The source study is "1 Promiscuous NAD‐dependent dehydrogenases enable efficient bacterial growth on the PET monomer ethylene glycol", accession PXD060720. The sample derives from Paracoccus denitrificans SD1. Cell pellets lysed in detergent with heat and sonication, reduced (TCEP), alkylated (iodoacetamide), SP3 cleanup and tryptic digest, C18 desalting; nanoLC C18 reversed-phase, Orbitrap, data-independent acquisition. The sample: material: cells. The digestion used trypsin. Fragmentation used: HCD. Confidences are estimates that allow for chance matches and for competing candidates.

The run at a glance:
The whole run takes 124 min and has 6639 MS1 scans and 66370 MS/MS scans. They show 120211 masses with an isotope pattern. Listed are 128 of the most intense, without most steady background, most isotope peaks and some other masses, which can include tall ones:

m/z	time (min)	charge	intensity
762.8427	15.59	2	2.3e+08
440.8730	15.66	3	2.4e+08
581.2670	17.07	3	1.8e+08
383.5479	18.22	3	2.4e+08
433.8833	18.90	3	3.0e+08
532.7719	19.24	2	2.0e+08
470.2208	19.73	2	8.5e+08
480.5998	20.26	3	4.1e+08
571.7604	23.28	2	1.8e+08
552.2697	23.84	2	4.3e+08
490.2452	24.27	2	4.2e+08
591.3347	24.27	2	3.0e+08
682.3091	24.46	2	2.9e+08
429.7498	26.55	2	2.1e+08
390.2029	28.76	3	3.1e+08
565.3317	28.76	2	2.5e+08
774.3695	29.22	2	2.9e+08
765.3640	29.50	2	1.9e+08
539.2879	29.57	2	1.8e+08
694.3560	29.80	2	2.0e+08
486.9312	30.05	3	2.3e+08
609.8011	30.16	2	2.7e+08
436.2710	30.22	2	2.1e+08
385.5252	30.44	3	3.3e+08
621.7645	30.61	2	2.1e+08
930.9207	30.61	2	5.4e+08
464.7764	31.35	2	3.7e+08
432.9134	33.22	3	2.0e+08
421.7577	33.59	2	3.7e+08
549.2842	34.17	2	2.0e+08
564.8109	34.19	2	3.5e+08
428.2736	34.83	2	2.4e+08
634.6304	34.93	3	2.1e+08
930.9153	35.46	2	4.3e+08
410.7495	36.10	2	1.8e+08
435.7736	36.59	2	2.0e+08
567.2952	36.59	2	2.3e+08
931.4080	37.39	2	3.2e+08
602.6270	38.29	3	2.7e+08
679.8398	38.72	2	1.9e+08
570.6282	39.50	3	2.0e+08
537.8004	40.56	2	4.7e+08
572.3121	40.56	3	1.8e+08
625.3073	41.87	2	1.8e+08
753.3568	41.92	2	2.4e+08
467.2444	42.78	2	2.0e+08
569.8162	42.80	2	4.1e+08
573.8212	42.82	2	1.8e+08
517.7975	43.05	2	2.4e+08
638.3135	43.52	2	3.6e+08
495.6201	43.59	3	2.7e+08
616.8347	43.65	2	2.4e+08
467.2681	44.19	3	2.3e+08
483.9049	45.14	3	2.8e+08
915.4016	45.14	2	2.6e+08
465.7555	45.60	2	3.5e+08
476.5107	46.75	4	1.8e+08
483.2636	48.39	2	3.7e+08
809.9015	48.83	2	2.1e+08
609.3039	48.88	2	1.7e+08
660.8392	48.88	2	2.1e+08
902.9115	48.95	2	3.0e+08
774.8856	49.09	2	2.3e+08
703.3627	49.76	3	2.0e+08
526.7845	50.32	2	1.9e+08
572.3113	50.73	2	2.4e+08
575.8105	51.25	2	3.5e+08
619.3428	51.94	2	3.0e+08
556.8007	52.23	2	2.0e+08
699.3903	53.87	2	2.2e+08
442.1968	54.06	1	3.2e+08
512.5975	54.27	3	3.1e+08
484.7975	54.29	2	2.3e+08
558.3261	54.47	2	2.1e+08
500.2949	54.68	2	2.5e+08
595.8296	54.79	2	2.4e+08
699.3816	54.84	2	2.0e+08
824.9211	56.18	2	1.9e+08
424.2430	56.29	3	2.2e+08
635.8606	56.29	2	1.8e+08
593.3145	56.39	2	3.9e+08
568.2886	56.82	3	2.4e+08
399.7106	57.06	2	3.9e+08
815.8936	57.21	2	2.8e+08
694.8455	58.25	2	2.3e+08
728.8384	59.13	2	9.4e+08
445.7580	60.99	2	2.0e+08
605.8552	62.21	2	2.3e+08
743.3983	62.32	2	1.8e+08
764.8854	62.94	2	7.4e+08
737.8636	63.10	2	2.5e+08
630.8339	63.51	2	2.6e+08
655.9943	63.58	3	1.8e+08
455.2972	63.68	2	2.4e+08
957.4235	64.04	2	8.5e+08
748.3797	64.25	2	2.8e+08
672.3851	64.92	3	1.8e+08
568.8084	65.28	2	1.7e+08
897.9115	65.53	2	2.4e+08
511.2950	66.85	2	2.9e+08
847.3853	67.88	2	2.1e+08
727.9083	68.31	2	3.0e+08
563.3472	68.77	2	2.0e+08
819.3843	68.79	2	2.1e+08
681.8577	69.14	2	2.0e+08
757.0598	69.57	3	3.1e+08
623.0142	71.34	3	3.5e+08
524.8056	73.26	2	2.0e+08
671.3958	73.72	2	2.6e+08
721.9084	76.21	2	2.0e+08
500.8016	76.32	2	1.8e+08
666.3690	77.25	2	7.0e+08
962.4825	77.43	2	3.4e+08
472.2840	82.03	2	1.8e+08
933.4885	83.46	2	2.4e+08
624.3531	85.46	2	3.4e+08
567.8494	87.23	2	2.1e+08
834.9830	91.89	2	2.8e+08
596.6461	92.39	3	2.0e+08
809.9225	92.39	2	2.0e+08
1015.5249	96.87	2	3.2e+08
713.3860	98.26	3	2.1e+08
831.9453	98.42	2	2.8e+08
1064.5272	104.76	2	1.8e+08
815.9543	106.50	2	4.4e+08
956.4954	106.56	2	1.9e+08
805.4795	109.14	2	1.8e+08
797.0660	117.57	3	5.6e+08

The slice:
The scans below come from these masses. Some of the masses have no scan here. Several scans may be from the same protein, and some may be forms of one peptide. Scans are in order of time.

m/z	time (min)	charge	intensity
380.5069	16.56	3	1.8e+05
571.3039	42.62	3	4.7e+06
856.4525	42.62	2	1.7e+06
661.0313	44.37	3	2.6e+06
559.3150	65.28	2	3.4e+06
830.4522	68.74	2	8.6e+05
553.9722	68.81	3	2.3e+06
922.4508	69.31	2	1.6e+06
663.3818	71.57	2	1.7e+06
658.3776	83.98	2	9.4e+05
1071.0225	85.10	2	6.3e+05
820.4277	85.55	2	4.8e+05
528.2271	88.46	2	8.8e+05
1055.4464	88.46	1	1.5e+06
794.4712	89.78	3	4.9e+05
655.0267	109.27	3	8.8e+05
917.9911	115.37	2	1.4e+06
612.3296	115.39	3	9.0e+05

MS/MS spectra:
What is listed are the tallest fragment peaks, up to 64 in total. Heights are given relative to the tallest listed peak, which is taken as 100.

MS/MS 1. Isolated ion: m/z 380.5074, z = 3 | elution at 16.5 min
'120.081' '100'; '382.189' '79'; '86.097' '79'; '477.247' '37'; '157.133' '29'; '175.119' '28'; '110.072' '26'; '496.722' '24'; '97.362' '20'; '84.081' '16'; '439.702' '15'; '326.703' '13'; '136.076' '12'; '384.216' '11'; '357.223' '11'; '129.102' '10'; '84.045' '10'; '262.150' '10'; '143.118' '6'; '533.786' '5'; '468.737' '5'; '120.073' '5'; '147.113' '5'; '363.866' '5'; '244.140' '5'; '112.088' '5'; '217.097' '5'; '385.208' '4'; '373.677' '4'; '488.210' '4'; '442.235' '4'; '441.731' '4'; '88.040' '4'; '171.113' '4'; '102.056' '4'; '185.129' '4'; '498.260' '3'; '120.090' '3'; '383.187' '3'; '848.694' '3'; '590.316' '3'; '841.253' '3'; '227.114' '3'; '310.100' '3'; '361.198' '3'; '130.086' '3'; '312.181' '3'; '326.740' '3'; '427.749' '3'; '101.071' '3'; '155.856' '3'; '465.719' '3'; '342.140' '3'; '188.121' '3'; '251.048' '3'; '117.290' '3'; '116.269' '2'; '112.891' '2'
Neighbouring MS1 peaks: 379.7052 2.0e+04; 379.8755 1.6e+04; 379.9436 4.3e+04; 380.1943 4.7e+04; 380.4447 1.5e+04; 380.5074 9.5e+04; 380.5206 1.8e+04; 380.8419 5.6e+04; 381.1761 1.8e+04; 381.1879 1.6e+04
Candidate sequences: none found

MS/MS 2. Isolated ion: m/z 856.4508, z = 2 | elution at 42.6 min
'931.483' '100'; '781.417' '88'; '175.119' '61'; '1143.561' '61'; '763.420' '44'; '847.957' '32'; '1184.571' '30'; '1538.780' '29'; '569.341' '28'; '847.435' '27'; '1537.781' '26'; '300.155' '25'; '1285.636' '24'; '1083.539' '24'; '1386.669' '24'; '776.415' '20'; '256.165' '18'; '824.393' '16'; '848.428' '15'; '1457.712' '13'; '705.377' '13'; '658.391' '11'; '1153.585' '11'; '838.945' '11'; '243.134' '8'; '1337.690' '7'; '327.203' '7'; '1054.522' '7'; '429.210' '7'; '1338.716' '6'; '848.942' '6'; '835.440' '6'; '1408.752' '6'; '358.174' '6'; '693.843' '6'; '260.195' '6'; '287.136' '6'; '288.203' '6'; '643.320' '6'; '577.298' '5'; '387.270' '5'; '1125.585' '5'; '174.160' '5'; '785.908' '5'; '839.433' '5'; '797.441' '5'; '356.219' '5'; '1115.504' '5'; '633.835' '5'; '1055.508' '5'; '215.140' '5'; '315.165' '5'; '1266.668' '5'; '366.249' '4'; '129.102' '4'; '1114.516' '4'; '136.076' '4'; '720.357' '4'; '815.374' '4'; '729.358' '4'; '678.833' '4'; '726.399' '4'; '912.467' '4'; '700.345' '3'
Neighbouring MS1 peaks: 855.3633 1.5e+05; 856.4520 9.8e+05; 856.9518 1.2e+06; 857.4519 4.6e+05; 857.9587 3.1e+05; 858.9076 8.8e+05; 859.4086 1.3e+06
Candidate sequences:
#1 GEILRPDGSEVIAAER	confident
From: Porphobilinogen deaminase (hemC, A1B853)
Marked peaks: 175.12 is y1, 658.39 is y6, 931.48 is y9, 1143.56 is y11, 763.42 is y14++, 300.16 is b3, 569.34 is b5, 781.42 is b7, 1054.52 is b10, 1153.59 is b11, 577.30 is b11++, 1266.67 is b12, 633.84 is b12++, 1337.69 is b13, 1408.75 is b14, 1537.78 is b15, 287.14 is y2-NH3, 358.17 is y3-NH3, 429.21 is y4-NH3, 1125.59 is a11, 847.44 is p-H2O++, 215.14 is internal EI-CO, 243.13 is internal EI, 256.17 is internal IAA, 356.22 is internal EIL, 1538.78 is b15 isotope

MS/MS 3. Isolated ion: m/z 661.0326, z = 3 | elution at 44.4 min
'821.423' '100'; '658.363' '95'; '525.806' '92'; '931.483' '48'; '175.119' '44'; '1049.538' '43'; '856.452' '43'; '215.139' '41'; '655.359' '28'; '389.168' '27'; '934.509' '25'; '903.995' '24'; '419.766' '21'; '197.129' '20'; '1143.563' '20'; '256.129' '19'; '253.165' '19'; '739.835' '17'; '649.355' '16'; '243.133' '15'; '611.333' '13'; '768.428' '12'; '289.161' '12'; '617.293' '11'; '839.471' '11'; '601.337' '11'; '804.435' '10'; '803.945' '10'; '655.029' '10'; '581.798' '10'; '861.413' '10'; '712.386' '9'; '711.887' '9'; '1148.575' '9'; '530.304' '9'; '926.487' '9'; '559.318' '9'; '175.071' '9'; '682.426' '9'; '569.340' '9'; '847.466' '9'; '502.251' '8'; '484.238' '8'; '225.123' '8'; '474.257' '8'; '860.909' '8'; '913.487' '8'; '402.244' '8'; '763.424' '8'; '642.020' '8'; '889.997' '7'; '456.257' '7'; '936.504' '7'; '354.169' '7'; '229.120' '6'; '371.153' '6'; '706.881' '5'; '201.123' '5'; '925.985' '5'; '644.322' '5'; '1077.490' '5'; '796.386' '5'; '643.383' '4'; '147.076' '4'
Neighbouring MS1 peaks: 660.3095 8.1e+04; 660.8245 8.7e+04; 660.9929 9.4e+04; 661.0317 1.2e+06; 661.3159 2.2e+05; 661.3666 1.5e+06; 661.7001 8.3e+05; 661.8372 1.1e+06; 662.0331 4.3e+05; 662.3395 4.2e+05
Against scan 2, the neutral mass is about 269.19 Da heavier. Recurring here: scan 2's y1, y9, y11 and y14++. Moved by the same mass, divided by the ion's charge: scan 2's b3 to 569.34 (b5 here), b11++ to 711.89 (b13++ here), b12++ to 768.43 (b14++ here).
Candidate sequences:
#1 LRGEILRPDGSEVIAAER	confident
From: Porphobilinogen deaminase (hemC, A1B853)
Marked peaks: 175.12 is y1, 559.32 is y5, 931.48 is y9, 1143.56 is y11, 706.88 is y13++, 763.42 is y14++, 856.45 is y16++, 934.51 is y17++, 456.26 is b4, 569.34 is b5, 682.43 is b6, 419.77 is b7++, 525.81 is b9++, 711.89 is b13++, 768.43 is b14++, 803.95 is b15++, 839.47 is b16++, 904.00 is b17++, 925.99 is y17-NH3++, 253.17 is b2-NH3, 655.03 is p-H2O+++, 655.36 is p-NH3+++, 201.12 is internal EV-CO, 215.14 is internal EI-CO, 225.12 is internal EI-H2O, 229.12 is internal EV, 243.13 is internal EI, 712.39 is b13++ isotope, 926.49 is y17-NH3++ isotope
Apparently also in the isolation window: SSVDLYGAQIGGR/2 at m/z 661.84, with 175.07 is b2, 289.16 is y3, 389.17 is b4, 402.24 is y4, 502.25 is b5, 530.30 is y5, 601.34 is y6, 658.36 is y7, 821.42 is y8, 1049.54 is y10

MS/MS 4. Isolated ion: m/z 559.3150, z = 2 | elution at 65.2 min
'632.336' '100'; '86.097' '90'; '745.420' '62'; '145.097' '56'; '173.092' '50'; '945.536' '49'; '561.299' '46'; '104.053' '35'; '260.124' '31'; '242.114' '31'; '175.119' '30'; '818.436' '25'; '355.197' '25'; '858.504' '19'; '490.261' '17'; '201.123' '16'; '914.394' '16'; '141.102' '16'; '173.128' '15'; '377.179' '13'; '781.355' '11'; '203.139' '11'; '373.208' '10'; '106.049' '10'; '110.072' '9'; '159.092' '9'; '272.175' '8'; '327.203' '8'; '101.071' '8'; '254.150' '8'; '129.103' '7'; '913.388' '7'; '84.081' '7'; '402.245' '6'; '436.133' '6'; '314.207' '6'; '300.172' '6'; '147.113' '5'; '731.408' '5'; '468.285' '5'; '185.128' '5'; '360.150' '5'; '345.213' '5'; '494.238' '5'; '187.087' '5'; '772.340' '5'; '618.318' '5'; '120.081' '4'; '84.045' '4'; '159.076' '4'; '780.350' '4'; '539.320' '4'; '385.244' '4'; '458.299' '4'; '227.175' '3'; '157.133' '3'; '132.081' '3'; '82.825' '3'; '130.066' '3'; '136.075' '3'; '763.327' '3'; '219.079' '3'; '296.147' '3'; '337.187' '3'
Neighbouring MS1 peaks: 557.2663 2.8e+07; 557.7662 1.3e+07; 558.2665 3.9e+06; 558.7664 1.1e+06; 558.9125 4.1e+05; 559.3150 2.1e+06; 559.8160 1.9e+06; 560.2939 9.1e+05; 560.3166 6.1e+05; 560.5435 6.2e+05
Candidate sequences:
#1 TASLLAAISDR	confident
From: Porphobilinogen deaminase (hemC, A1B853)
Marked peaks: 175.12 is y1, 377.18 is y3, 490.26 is y4, 561.30 is y5, 632.34 is y6, 745.42 is y7, 858.50 is y8, 945.54 is y9, 173.09 is b2, 260.12 is b3, 373.21 is b4, 360.15 is y3-NH3, 242.11 is b3-H2O, 355.20 is b4-H2O, 468.29 is b5-H2O, 539.32 is b6-H2O, 145.10 is a2, 345.21 is a4, 157.13 is internal LA-CO, 159.08 is internal AS, 173.13 is internal SL-CO, 185.13 is internal LA, 201.12 is internal SL, 227.18 is internal LL, 314.21 is internal SLL, 385.24 is internal ASLL, 86.10 is immonium L/I

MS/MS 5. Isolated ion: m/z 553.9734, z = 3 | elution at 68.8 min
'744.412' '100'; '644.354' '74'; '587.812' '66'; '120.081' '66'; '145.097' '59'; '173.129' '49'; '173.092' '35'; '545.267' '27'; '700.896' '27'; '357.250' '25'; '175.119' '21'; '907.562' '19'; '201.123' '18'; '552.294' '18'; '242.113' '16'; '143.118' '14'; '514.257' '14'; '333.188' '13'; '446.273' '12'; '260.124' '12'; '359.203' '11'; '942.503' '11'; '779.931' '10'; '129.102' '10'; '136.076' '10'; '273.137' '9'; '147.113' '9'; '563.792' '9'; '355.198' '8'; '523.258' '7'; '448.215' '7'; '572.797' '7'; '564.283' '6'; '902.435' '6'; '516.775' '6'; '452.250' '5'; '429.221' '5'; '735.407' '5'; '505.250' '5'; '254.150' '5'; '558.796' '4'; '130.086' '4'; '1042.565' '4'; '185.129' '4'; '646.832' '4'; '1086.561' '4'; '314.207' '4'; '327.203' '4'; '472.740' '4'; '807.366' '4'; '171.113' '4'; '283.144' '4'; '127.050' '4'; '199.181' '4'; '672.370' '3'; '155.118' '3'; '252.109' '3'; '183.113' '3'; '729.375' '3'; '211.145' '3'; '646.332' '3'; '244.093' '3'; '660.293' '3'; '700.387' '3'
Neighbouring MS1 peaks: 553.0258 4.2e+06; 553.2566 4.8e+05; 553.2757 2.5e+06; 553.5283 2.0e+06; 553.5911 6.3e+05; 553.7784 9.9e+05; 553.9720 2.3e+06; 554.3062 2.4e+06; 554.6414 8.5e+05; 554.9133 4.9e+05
Relative to scan 4, this peptide measures about 542.28 Da heavier. The peaks in common include that scan's b2, b3 and y1.
Candidate sequences:
#1 TASLLAAISDRDSALR	confident
From: Porphobilinogen deaminase (hemC, A1B853)
Marked peaks: 175.12 is y1, 446.27 is y4, 359.20 is y6++, 516.78 is y9++, 552.29 is y10++, 587.81 is y11++, 644.35 is y12++, 700.90 is y13++, 744.41 is y14++, 779.93 is y15++, 173.09 is b2, 260.12 is b3, 902.44 is y8-NH3, 1086.56 is y10-NH3, 735.41 is y14-H2O++, 242.11 is b3-H2O, 355.20 is b4-H2O, 145.10 is a2, 173.13 is internal SL-CO, 183.11 is internal SL-H2O, 185.13 is internal LA, 201.12 is internal SL, 314.21 is internal SLL
Apparently also in the isolation window: HNLINHQSTVFLFDPDTGR/4 at m/z 553.53, with 252.11 is b2, 333.19 is y3, 448.22 is y4, 545.27 is y5, 660.29 is y6, 729.38 is b6, 807.37 is y7

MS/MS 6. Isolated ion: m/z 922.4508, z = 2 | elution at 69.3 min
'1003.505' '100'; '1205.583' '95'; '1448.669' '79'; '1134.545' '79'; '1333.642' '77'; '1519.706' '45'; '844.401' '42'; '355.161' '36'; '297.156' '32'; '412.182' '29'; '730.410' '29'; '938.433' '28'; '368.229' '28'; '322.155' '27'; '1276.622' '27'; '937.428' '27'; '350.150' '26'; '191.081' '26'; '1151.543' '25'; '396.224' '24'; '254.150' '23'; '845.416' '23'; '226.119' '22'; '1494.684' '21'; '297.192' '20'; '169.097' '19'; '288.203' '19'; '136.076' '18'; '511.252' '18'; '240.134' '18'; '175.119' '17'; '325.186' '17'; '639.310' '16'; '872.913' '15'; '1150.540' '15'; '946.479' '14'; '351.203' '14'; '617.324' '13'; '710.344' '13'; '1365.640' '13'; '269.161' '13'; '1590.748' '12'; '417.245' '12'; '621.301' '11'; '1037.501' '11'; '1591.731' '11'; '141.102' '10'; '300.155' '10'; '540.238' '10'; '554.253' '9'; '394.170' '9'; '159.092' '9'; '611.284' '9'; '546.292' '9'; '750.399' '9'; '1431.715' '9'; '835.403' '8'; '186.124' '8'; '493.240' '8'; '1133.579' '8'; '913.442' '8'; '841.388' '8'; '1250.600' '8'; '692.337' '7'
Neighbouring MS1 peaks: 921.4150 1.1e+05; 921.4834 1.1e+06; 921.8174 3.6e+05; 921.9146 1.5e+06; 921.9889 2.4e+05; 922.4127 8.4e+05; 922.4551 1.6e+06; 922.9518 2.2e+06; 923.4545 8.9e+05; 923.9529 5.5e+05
Candidate sequences:
#1 VGPAADGAAMGTDLAEELR	probable
From: Porphobilinogen deaminase (hemC, A1B853)
Marked peaks: 175.12 is y1, 288.20 is y2, 417.25 is y3, 546.29 is y4, 617.32 is y5, 730.41 is y6, 946.48 is y8, 1003.51 is y9, 1134.55 is y10, 1205.58 is y11, 1276.62 is y12, 1333.64 is y13, 1448.67 is y14, 1519.71 is y15, 1590.75 is y16, 844.40 is y17++, 872.91 is y18++, 254.15 is b3, 325.19 is b4, 396.22 is b5, 511.25 is b6, 639.31 is b8, 710.34 is b9, 841.39 is b10, 835.40 is y17-H2O++, 493.24 is b6-H2O, 621.30 is b8-H2O, 692.34 is b9-H2O, 297.19 is a4, 368.23 is a5, 913.44 is p-H2O++, 141.10 is internal PA-CO, 169.10 is internal PA, 226.12 is internal GPA, 240.13 is internal PAA, 297.16 is internal GPAA, 300.16 is internal DLA, 355.16 is internal PAAD, 412.18 is internal PAADG

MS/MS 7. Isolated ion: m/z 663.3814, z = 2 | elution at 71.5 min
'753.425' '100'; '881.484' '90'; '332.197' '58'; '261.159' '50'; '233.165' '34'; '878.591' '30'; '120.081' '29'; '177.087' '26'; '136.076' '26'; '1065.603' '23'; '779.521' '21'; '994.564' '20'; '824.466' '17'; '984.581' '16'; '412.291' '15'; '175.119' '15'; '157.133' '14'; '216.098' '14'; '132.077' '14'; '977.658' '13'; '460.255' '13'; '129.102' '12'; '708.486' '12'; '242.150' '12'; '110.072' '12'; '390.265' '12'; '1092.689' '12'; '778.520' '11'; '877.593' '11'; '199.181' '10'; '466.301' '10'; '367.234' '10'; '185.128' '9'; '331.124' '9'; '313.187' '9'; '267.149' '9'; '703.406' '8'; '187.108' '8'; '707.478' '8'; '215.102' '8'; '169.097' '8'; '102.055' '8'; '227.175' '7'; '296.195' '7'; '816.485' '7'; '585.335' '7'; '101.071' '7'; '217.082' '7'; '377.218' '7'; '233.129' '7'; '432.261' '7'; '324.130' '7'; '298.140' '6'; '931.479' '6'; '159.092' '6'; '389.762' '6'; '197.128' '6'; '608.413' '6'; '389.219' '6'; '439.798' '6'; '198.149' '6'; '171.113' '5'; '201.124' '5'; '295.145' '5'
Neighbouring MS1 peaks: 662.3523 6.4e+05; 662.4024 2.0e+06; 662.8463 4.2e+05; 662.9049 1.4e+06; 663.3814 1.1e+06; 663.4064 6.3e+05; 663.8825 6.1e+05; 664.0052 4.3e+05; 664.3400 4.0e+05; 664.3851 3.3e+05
Candidate sequences:
#1 LFAIGAPAPEALR	confident
From: ATP phosphoribosyltransferase regulatory subunit (Pden_1924, A1B3C4)
Marked peaks: 175.12 is y1, 585.34 is y5, 753.43 is y7, 377.22 is y7++, 824.47 is y8, 881.48 is y9, 994.56 is y10, 1065.60 is y11, 261.16 is b2, 332.20 is b3, 233.17 is a2, 157.13 is internal AI-CO, 169.10 is internal AP, 171.11 is internal IG, 185.13 is internal AI, 242.15 is internal AIG, 298.14 is internal APE, 313.19 is internal AIGA, 389.22 is internal FAIG, 102.06 is immonium E, 120.08 is immonium F

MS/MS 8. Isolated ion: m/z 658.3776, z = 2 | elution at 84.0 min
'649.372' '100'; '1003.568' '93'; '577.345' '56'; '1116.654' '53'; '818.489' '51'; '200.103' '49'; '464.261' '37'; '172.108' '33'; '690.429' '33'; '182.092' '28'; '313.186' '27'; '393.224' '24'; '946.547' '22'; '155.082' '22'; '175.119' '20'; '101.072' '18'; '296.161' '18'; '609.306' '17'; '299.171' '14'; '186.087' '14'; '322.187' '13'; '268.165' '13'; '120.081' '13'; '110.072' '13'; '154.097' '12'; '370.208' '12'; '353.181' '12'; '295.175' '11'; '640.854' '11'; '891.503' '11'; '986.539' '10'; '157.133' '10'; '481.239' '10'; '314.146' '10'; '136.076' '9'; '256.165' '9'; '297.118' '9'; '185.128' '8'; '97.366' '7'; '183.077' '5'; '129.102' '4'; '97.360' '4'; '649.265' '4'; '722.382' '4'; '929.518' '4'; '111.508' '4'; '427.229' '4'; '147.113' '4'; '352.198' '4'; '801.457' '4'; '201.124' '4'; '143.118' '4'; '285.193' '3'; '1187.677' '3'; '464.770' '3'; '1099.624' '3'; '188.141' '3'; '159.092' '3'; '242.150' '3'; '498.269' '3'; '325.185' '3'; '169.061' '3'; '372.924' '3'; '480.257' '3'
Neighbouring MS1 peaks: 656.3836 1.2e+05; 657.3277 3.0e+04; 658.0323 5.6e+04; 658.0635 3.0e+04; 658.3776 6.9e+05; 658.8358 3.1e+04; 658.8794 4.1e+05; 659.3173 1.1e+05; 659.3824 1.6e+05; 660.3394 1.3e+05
Candidate sequences:
#1 QAIGQQILAAFR	confident
From: ATP phosphoribosyltransferase regulatory subunit (Pden_1924, A1B3C4)
Marked peaks: 175.12 is y1, 322.19 is y2, 393.22 is y3, 464.26 is y4, 577.35 is y5, 690.43 is y6, 818.49 is y7, 946.55 is y8, 1003.57 is y9, 1116.65 is y10, 200.10 is b2, 313.19 is b3, 370.21 is b4, 498.27 is b5, 801.46 is y7-NH3, 929.52 is y8-NH3, 986.54 is y9-NH3, 1099.62 is y10-NH3, 182.09 is b2-H2O, 183.08 is b2-NH3, 295.18 is b3-H2O, 296.16 is b3-NH3, 352.20 is b4-H2O, 353.18 is b4-NH3, 480.26 is b5-H2O, 481.24 is b5-NH3, 722.38 is b7-NH3, 101.07 is a1, 172.11 is a2, 285.19 is a3, 649.37 is p-H2O++, 157.13 is internal AI-CO, 185.13 is internal AI, 186.09 is internal GQ, 242.15 is internal QI, 256.17 is internal LAA, 299.17 is internal IGQ, 314.15 is internal GQQ, 427.23 is internal IGQQ, 120.08 is immonium F

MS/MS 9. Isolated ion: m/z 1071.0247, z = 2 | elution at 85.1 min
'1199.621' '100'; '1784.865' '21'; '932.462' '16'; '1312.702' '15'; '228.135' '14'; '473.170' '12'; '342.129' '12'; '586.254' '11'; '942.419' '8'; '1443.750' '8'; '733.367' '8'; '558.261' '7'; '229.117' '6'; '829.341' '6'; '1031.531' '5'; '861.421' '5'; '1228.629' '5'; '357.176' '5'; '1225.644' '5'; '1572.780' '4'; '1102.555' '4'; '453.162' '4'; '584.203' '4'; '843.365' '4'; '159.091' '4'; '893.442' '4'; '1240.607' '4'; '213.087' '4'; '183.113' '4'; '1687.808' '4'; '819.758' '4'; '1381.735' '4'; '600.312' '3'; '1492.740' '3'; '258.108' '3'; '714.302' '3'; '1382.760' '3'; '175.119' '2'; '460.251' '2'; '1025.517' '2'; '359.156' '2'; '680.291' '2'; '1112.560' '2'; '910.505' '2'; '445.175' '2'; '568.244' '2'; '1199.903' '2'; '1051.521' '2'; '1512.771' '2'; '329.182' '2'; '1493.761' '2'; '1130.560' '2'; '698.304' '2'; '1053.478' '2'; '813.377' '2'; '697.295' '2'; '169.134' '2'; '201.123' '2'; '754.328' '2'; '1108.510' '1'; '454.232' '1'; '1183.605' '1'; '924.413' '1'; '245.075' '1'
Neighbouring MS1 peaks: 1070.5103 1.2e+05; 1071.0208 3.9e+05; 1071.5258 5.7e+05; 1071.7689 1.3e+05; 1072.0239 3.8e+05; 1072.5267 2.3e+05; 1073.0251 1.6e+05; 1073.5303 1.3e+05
Candidate sequences:
#1 GAVEPDEMLPAVAQGCIGVER	probable
From: Porphobilinogen deaminase (hemC, A1B853)
Marked peaks: 175.12 is y1, 460.25 is y4, 733.37 is y7, 861.42 is y8, 932.46 is y9, 1031.53 is y10, 1102.56 is y11, 1199.62 is y12, 600.31 is y12++, 1312.70 is y13, 1443.75 is y14, 1572.78 is y15, 1687.81 is y16, 1784.87 is y17, 228.14 is b3, 357.18 is b4, 454.23 is b5, 698.30 is b7, 829.34 is b8, 942.42 is b9, 680.29 is b7-H2O, 924.41 is b9-H2O, 329.18 is a4, 201.12 is internal VE-CO, 213.09 is internal PD, 229.12 is internal VE, 245.08 is internal DE, 342.13 is internal EPD, 473.17 is internal PDEM, 586.25 is internal PDEML

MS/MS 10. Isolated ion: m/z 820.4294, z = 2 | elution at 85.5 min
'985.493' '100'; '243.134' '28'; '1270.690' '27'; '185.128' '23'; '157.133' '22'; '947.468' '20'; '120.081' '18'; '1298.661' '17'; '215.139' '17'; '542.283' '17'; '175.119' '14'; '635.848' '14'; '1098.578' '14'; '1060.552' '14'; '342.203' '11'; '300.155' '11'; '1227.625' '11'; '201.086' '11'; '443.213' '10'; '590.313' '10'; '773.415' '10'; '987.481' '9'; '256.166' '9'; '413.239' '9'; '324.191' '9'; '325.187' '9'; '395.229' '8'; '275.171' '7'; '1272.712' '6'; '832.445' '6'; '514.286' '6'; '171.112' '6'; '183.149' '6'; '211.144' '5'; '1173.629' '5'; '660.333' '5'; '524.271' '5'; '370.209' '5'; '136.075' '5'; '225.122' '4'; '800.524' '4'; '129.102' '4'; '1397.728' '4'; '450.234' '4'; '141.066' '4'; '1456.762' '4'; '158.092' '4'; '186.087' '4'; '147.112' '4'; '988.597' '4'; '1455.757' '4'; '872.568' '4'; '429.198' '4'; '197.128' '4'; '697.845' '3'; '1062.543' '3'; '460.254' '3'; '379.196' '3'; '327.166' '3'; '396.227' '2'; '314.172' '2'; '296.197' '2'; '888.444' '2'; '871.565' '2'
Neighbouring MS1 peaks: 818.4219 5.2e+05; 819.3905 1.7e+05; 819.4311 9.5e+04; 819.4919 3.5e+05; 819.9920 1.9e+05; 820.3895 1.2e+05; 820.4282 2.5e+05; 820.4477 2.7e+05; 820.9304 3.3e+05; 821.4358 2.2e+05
Candidate sequences:
#1 ELVAEIPDIAEAVDR	confident
From: ATP phosphoribosyltransferase regulatory subunit (Pden_1924, A1B3C4)
Marked peaks: 175.12 is y1, 460.25 is y4, 660.33 is y6, 773.42 is y7, 888.44 is y8, 985.49 is y9, 1098.58 is y10, 1227.63 is y11, 1298.66 is y12, 1397.73 is y13, 243.13 is b2, 342.20 is b3, 413.24 is b4, 542.28 is b5, 158.09 is y1-NH3, 225.12 is b2-H2O, 324.19 is b3-H2O, 395.23 is b4-H2O, 524.27 is b5-H2O, 215.14 is a2, 514.29 is a5, 157.13 is internal IA-CO, 171.11 is internal VA, 183.15 is internal IP-CO, 185.13 is internal IA, 201.09 is internal AE, 211.14 is internal IP, 300.16 is internal VAE, 314.17 is internal AEI, 429.20 is internal DIAE

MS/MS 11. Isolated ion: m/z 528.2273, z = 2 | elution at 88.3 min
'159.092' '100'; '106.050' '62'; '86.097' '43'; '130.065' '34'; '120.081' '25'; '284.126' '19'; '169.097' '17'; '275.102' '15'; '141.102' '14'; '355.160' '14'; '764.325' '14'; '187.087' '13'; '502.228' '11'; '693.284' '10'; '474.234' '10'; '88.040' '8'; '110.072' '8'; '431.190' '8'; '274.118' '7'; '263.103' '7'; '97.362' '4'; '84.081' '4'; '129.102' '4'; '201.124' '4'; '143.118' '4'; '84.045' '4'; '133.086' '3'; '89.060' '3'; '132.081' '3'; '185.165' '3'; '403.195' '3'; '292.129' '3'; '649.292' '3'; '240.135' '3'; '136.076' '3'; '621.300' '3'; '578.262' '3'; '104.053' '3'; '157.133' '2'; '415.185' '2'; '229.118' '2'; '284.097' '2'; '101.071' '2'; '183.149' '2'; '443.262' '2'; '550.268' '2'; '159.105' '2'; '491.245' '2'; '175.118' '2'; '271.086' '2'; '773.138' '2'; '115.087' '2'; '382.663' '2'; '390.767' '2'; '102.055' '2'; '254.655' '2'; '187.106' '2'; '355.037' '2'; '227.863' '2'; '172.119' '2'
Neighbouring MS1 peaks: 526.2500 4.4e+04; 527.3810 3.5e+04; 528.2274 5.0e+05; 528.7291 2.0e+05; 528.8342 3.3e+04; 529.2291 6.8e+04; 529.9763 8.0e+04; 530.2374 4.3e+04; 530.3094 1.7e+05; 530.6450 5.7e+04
Candidate sequences:
#1 APADFFDWS	confident
From: Porphobilinogen deaminase (hemC, A1B853)
Marked peaks: 106.05 is y1, 292.13 is y2, 169.10 is b2, 240.14 is b3, 355.16 is b4, 502.23 is b5, 649.29 is b6, 764.33 is b7, 88.04 is y1-H2O, 274.12 is y2-H2O, 141.10 is a2, 474.23 is a5, 621.30 is a6, 263.10 is internal DF, 284.13 is internal PAD, 431.19 is internal PADF, 578.26 is internal PADFF, 693.28 is internal PADFFD, 120.08 is immonium F, 159.09 is immonium W

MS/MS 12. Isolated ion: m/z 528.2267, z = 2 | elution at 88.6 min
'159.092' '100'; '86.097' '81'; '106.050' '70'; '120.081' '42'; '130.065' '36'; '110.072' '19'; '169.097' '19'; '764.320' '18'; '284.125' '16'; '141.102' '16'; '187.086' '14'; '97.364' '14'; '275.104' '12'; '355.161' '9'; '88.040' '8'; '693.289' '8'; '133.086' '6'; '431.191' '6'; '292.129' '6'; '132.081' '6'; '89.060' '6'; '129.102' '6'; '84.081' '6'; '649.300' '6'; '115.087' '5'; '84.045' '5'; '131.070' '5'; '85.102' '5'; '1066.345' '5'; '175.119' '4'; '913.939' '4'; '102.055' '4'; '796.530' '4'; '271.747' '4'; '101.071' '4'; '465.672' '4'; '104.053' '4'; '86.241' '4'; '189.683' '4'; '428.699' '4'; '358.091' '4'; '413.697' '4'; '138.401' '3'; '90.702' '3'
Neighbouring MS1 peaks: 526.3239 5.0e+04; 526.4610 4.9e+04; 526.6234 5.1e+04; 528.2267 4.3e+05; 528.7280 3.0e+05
Same precursor as scan 11 and at about the same time. Recurring here: that scan's b2, b4, b6, b7, y1 and y2.
Candidate sequences:
#1 APADFFDWS	confident
From: Porphobilinogen deaminase (hemC, A1B853)
Marked peaks: 106.05 is y1, 292.13 is y2, 169.10 is b2, 355.16 is b4, 649.30 is b6, 764.32 is b7, 88.04 is y1-H2O, 141.10 is a2, 284.13 is internal PAD, 431.19 is internal PADF, 693.29 is internal PADFFD, 120.08 is immonium F, 159.09 is immonium W

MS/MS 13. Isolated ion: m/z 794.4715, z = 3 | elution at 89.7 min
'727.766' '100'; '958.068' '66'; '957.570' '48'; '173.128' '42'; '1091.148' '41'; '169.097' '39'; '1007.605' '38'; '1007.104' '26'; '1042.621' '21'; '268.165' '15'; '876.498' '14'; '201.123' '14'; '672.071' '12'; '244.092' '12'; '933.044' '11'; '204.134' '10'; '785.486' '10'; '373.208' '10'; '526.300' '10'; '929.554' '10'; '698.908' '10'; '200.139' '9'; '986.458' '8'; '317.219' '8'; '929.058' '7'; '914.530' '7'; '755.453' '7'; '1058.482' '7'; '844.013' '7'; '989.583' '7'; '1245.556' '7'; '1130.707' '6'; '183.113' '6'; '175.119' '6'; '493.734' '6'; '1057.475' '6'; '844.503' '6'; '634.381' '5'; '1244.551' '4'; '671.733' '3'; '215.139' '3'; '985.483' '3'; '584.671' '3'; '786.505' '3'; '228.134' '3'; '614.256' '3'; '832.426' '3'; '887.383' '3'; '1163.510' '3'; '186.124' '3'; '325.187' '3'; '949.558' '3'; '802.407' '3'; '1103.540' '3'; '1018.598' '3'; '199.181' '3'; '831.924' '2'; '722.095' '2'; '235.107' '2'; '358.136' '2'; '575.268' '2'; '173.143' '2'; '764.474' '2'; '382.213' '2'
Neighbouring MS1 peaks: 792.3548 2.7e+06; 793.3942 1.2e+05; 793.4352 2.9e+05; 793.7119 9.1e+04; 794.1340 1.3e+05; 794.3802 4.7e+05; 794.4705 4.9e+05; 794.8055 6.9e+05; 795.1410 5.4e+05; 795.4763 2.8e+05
Candidate sequences:
#1 SIPAVGGIIRPGLVHELGGQILGK	probable
From: ATP phosphoribosyltransferase regulatory subunit (Pden_1924, A1B3C4)
Marked peaks: 204.13 is y2, 317.22 is y3, 785.49 is y8, 914.53 is y9, 526.30 is y10++, 844.01 is y16++, 929.06 is y18++, 957.57 is y19++, 1007.10 is y20++, 1042.62 is y21++, 1091.15 is y22++, 727.77 is y22+++, 201.12 is b2, 186.12 is y2-H2O, 183.11 is b2-H2O, 173.13 is a2, 228.13 is internal AVG, 268.17 is internal PAV, 325.19 is internal PAVG, 929.55 is y18++ isotope, 958.07 is y19++ isotope, 1007.61 is y20++ isotope

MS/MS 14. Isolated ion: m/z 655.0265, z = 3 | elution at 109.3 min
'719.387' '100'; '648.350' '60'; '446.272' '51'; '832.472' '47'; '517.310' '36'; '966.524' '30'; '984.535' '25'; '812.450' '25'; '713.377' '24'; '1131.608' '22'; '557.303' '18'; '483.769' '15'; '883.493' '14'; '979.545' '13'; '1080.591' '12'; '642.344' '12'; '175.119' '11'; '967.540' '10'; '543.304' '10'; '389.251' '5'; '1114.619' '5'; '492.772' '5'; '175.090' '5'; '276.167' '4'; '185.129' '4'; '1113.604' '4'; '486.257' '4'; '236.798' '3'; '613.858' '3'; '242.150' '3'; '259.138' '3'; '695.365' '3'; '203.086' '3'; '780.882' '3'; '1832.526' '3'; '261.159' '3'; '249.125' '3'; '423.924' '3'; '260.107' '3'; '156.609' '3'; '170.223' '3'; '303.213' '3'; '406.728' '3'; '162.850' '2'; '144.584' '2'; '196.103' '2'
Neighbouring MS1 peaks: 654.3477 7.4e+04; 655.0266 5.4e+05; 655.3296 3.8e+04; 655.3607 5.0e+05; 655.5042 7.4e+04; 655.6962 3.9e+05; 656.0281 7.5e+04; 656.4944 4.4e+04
Candidate sequences:
#1 KLEDGVAVATFLAMAGLTR	confident
From: Porphobilinogen deaminase (hemC, A1B853)
Marked peaks: 175.12 is y1, 276.17 is y2, 389.25 is y3, 446.27 is y4, 517.31 is y5, 648.35 is y6, 719.39 is y7, 832.47 is y8, 979.55 is y9, 1080.59 is y10, 486.26 is b4, 642.34 is b6, 713.38 is b7, 812.45 is b8, 406.73 is b8++, 883.49 is b9, 984.54 is b10, 492.77 is b10++, 1131.61 is b11, 259.14 is y2-NH3, 966.52 is b10-H2O, 483.77 is b10-H2O++, 1113.60 is b11-H2O, 557.30 is b11-H2O++, 175.09 is internal AM-CO, 185.13 is internal LA, 203.09 is internal AM, 242.15 is internal AVA, 249.13 is internal TF, 260.11 is internal MAG, 261.16 is internal FL

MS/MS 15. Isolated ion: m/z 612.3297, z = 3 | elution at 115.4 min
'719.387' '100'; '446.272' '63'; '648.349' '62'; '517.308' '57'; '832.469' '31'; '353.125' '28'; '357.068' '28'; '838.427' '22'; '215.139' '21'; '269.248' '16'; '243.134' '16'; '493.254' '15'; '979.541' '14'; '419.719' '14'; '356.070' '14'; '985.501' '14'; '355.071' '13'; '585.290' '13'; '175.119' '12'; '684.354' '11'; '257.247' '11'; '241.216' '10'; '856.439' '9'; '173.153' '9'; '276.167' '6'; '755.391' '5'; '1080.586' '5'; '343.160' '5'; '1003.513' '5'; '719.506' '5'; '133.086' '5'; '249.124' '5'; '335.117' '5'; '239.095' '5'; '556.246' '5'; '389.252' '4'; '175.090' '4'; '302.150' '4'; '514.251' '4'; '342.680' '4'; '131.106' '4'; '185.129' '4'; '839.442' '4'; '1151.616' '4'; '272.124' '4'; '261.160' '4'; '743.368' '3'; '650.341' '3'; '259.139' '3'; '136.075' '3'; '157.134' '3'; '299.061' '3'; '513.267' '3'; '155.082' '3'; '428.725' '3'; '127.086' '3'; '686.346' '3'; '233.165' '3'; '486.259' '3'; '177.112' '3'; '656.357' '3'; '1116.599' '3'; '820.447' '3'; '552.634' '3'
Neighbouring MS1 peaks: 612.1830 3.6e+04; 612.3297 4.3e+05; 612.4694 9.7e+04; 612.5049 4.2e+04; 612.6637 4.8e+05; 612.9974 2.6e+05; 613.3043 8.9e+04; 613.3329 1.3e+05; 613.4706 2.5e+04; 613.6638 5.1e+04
Against scan 14, this peptide measures about 128.09 Da lighter. Shared peaks include that scan's y3, y4, y5, y6, y7, y8, y9 and y10. Moved by the same mass: that scan's b6 to 514.25 (b5 here), b7 to 585.29 (b6 here), b8 to 684.35 (b7 here), b9 to 755.39 (b8 here), b10 to 856.44 (b9 here).
Candidate sequences:
#1 LEDGVAVATFLAMAGLTR	confident
From: Porphobilinogen deaminase (hemC, A1B853)
Marked peaks: 175.12 is y1, 276.17 is y2, 389.25 is y3, 446.27 is y4, 517.31 is y5, 648.35 is y6, 719.39 is y7, 832.47 is y8, 979.54 is y9, 1080.59 is y10, 1151.62 is y11, 243.13 is b2, 514.25 is b5, 585.29 is b6, 684.35 is b7, 755.39 is b8, 856.44 is b9, 1003.51 is b10, 1116.60 is b11, 259.14 is y2-NH3, 838.43 is b9-H2O, 985.50 is b10-H2O, 215.14 is a2, 486.26 is a5, 656.36 is a7, 157.13 is internal LA-CO, 185.13 is internal LA, 233.17 is internal FL-CO, 249.12 is internal TF, 261.16 is internal FL, 272.12 is internal DGV, 343.16 is internal DGVA

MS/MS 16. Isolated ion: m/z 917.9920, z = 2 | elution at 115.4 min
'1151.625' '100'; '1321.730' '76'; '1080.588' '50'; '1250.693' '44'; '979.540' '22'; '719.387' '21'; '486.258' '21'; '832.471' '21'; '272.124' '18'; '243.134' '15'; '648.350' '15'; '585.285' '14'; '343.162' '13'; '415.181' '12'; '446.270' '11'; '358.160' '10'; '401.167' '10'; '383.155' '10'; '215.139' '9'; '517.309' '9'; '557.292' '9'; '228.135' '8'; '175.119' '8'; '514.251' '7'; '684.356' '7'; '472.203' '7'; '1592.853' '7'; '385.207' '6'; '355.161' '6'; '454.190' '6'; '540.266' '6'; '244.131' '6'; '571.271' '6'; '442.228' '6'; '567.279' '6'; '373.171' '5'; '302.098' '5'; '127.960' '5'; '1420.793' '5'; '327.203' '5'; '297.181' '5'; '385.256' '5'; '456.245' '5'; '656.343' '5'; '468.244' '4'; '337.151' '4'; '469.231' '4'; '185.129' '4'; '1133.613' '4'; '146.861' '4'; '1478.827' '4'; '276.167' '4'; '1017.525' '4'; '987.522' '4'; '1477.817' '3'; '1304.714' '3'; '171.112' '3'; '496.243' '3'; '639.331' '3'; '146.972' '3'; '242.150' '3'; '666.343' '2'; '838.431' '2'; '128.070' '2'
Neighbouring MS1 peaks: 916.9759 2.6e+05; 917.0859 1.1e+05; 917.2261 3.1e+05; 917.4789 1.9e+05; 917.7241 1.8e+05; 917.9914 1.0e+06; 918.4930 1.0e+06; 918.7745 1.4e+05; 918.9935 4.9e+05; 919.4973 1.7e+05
The same neutral mass as scan 15, at another charge and at about the same time. Recurring here: scan 15's y4, y5, y6, y7, y8, y9, y10 and y11.
Candidate sequences:
#1 LEDGVAVATFLAMAGLTR	confident
From: Porphobilinogen deaminase (hemC, A1B853)
Marked peaks: 175.12 is y1, 276.17 is y2, 446.27 is y4, 517.31 is y5, 648.35 is y6, 719.39 is y7, 832.47 is y8, 979.54 is y9, 1080.59 is y10, 1151.63 is y11, 1250.69 is y12, 1321.73 is y13, 1420.79 is y14, 1477.82 is y15, 1592.85 is y16, 243.13 is b2, 358.16 is b3, 415.18 is b4, 514.25 is b5, 585.29 is b6, 684.36 is b7, 1133.61 is y11-H2O, 1304.71 is y13-NH3, 496.24 is b5-H2O, 567.28 is b6-H2O, 666.34 is b7-H2O, 838.43 is b9-H2O, 215.14 is a2, 486.26 is a5, 557.29 is a6, 171.11 is internal VA, 185.13 is internal LA, 228.14 is internal GVA, 242.15 is internal AVA, 272.12 is internal DGV, 302.10 is internal EDG, 327.20 is internal GVAV, 343.16 is internal DGVA, 401.17 is internal EDGV, 1478.83 is y15 isotope

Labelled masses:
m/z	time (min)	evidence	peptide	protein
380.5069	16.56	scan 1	not assigned	-
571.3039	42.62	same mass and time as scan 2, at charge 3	GEILRPDGSEVIAAER	hemC
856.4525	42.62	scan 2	GEILRPDGSEVIAAER	hemC
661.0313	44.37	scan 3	LRGEILRPDGSEVIAAER	hemC
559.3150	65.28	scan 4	TASLLAAISDR	hemC
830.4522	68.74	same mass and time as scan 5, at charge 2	TASLLAAISDRDSALR	hemC
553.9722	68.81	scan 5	TASLLAAISDRDSALR	hemC
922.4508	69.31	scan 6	VGPAADGAAMGTDLAEELR	hemC
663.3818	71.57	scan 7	LFAIGAPAPEALR	ATP phosphoribosyltransferase regulatory subunit (A1B3C4)
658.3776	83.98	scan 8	QAIGQQILAAFR	ATP phosphoribosyltransferase regulatory subunit (A1B3C4)
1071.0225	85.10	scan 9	GAVEPDEMLPAVAQGCIGVER	hemC
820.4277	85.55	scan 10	ELVAEIPDIAEAVDR	ATP phosphoribosyltransferase regulatory subunit (A1B3C4)
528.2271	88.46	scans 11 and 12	APADFFDWS	hemC
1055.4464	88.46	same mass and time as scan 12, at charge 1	APADFFDWS	hemC
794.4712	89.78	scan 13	SIPAVGGIIRPGLVHELGGQILGK	ATP phosphoribosyltransferase regulatory subunit (A1B3C4)
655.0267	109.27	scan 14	KLEDGVAVATFLAMAGLTR	hemC
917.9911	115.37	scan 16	LEDGVAVATFLAMAGLTR	hemC
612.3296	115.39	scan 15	LEDGVAVATFLAMAGLTR	hemC

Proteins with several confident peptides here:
- Scans 2, 3, 4, 5, 6, 9, 11, 12, 14, 15 and 16: 9 peptides of Porphobilinogen deaminase (hemC, A1B853). These scans cover residues 165-183, 192-212, 219-234, 266-302 and 305-313 of its 313 residues.
- Scans 7, 8, 10 and 13: 4 peptides of ATP phosphoribosyltransferase regulatory subunit (Pden_1924, A1B3C4). These scans cover residues 7-18, 235-247, 251-265 and 335-358 of its 360 residues.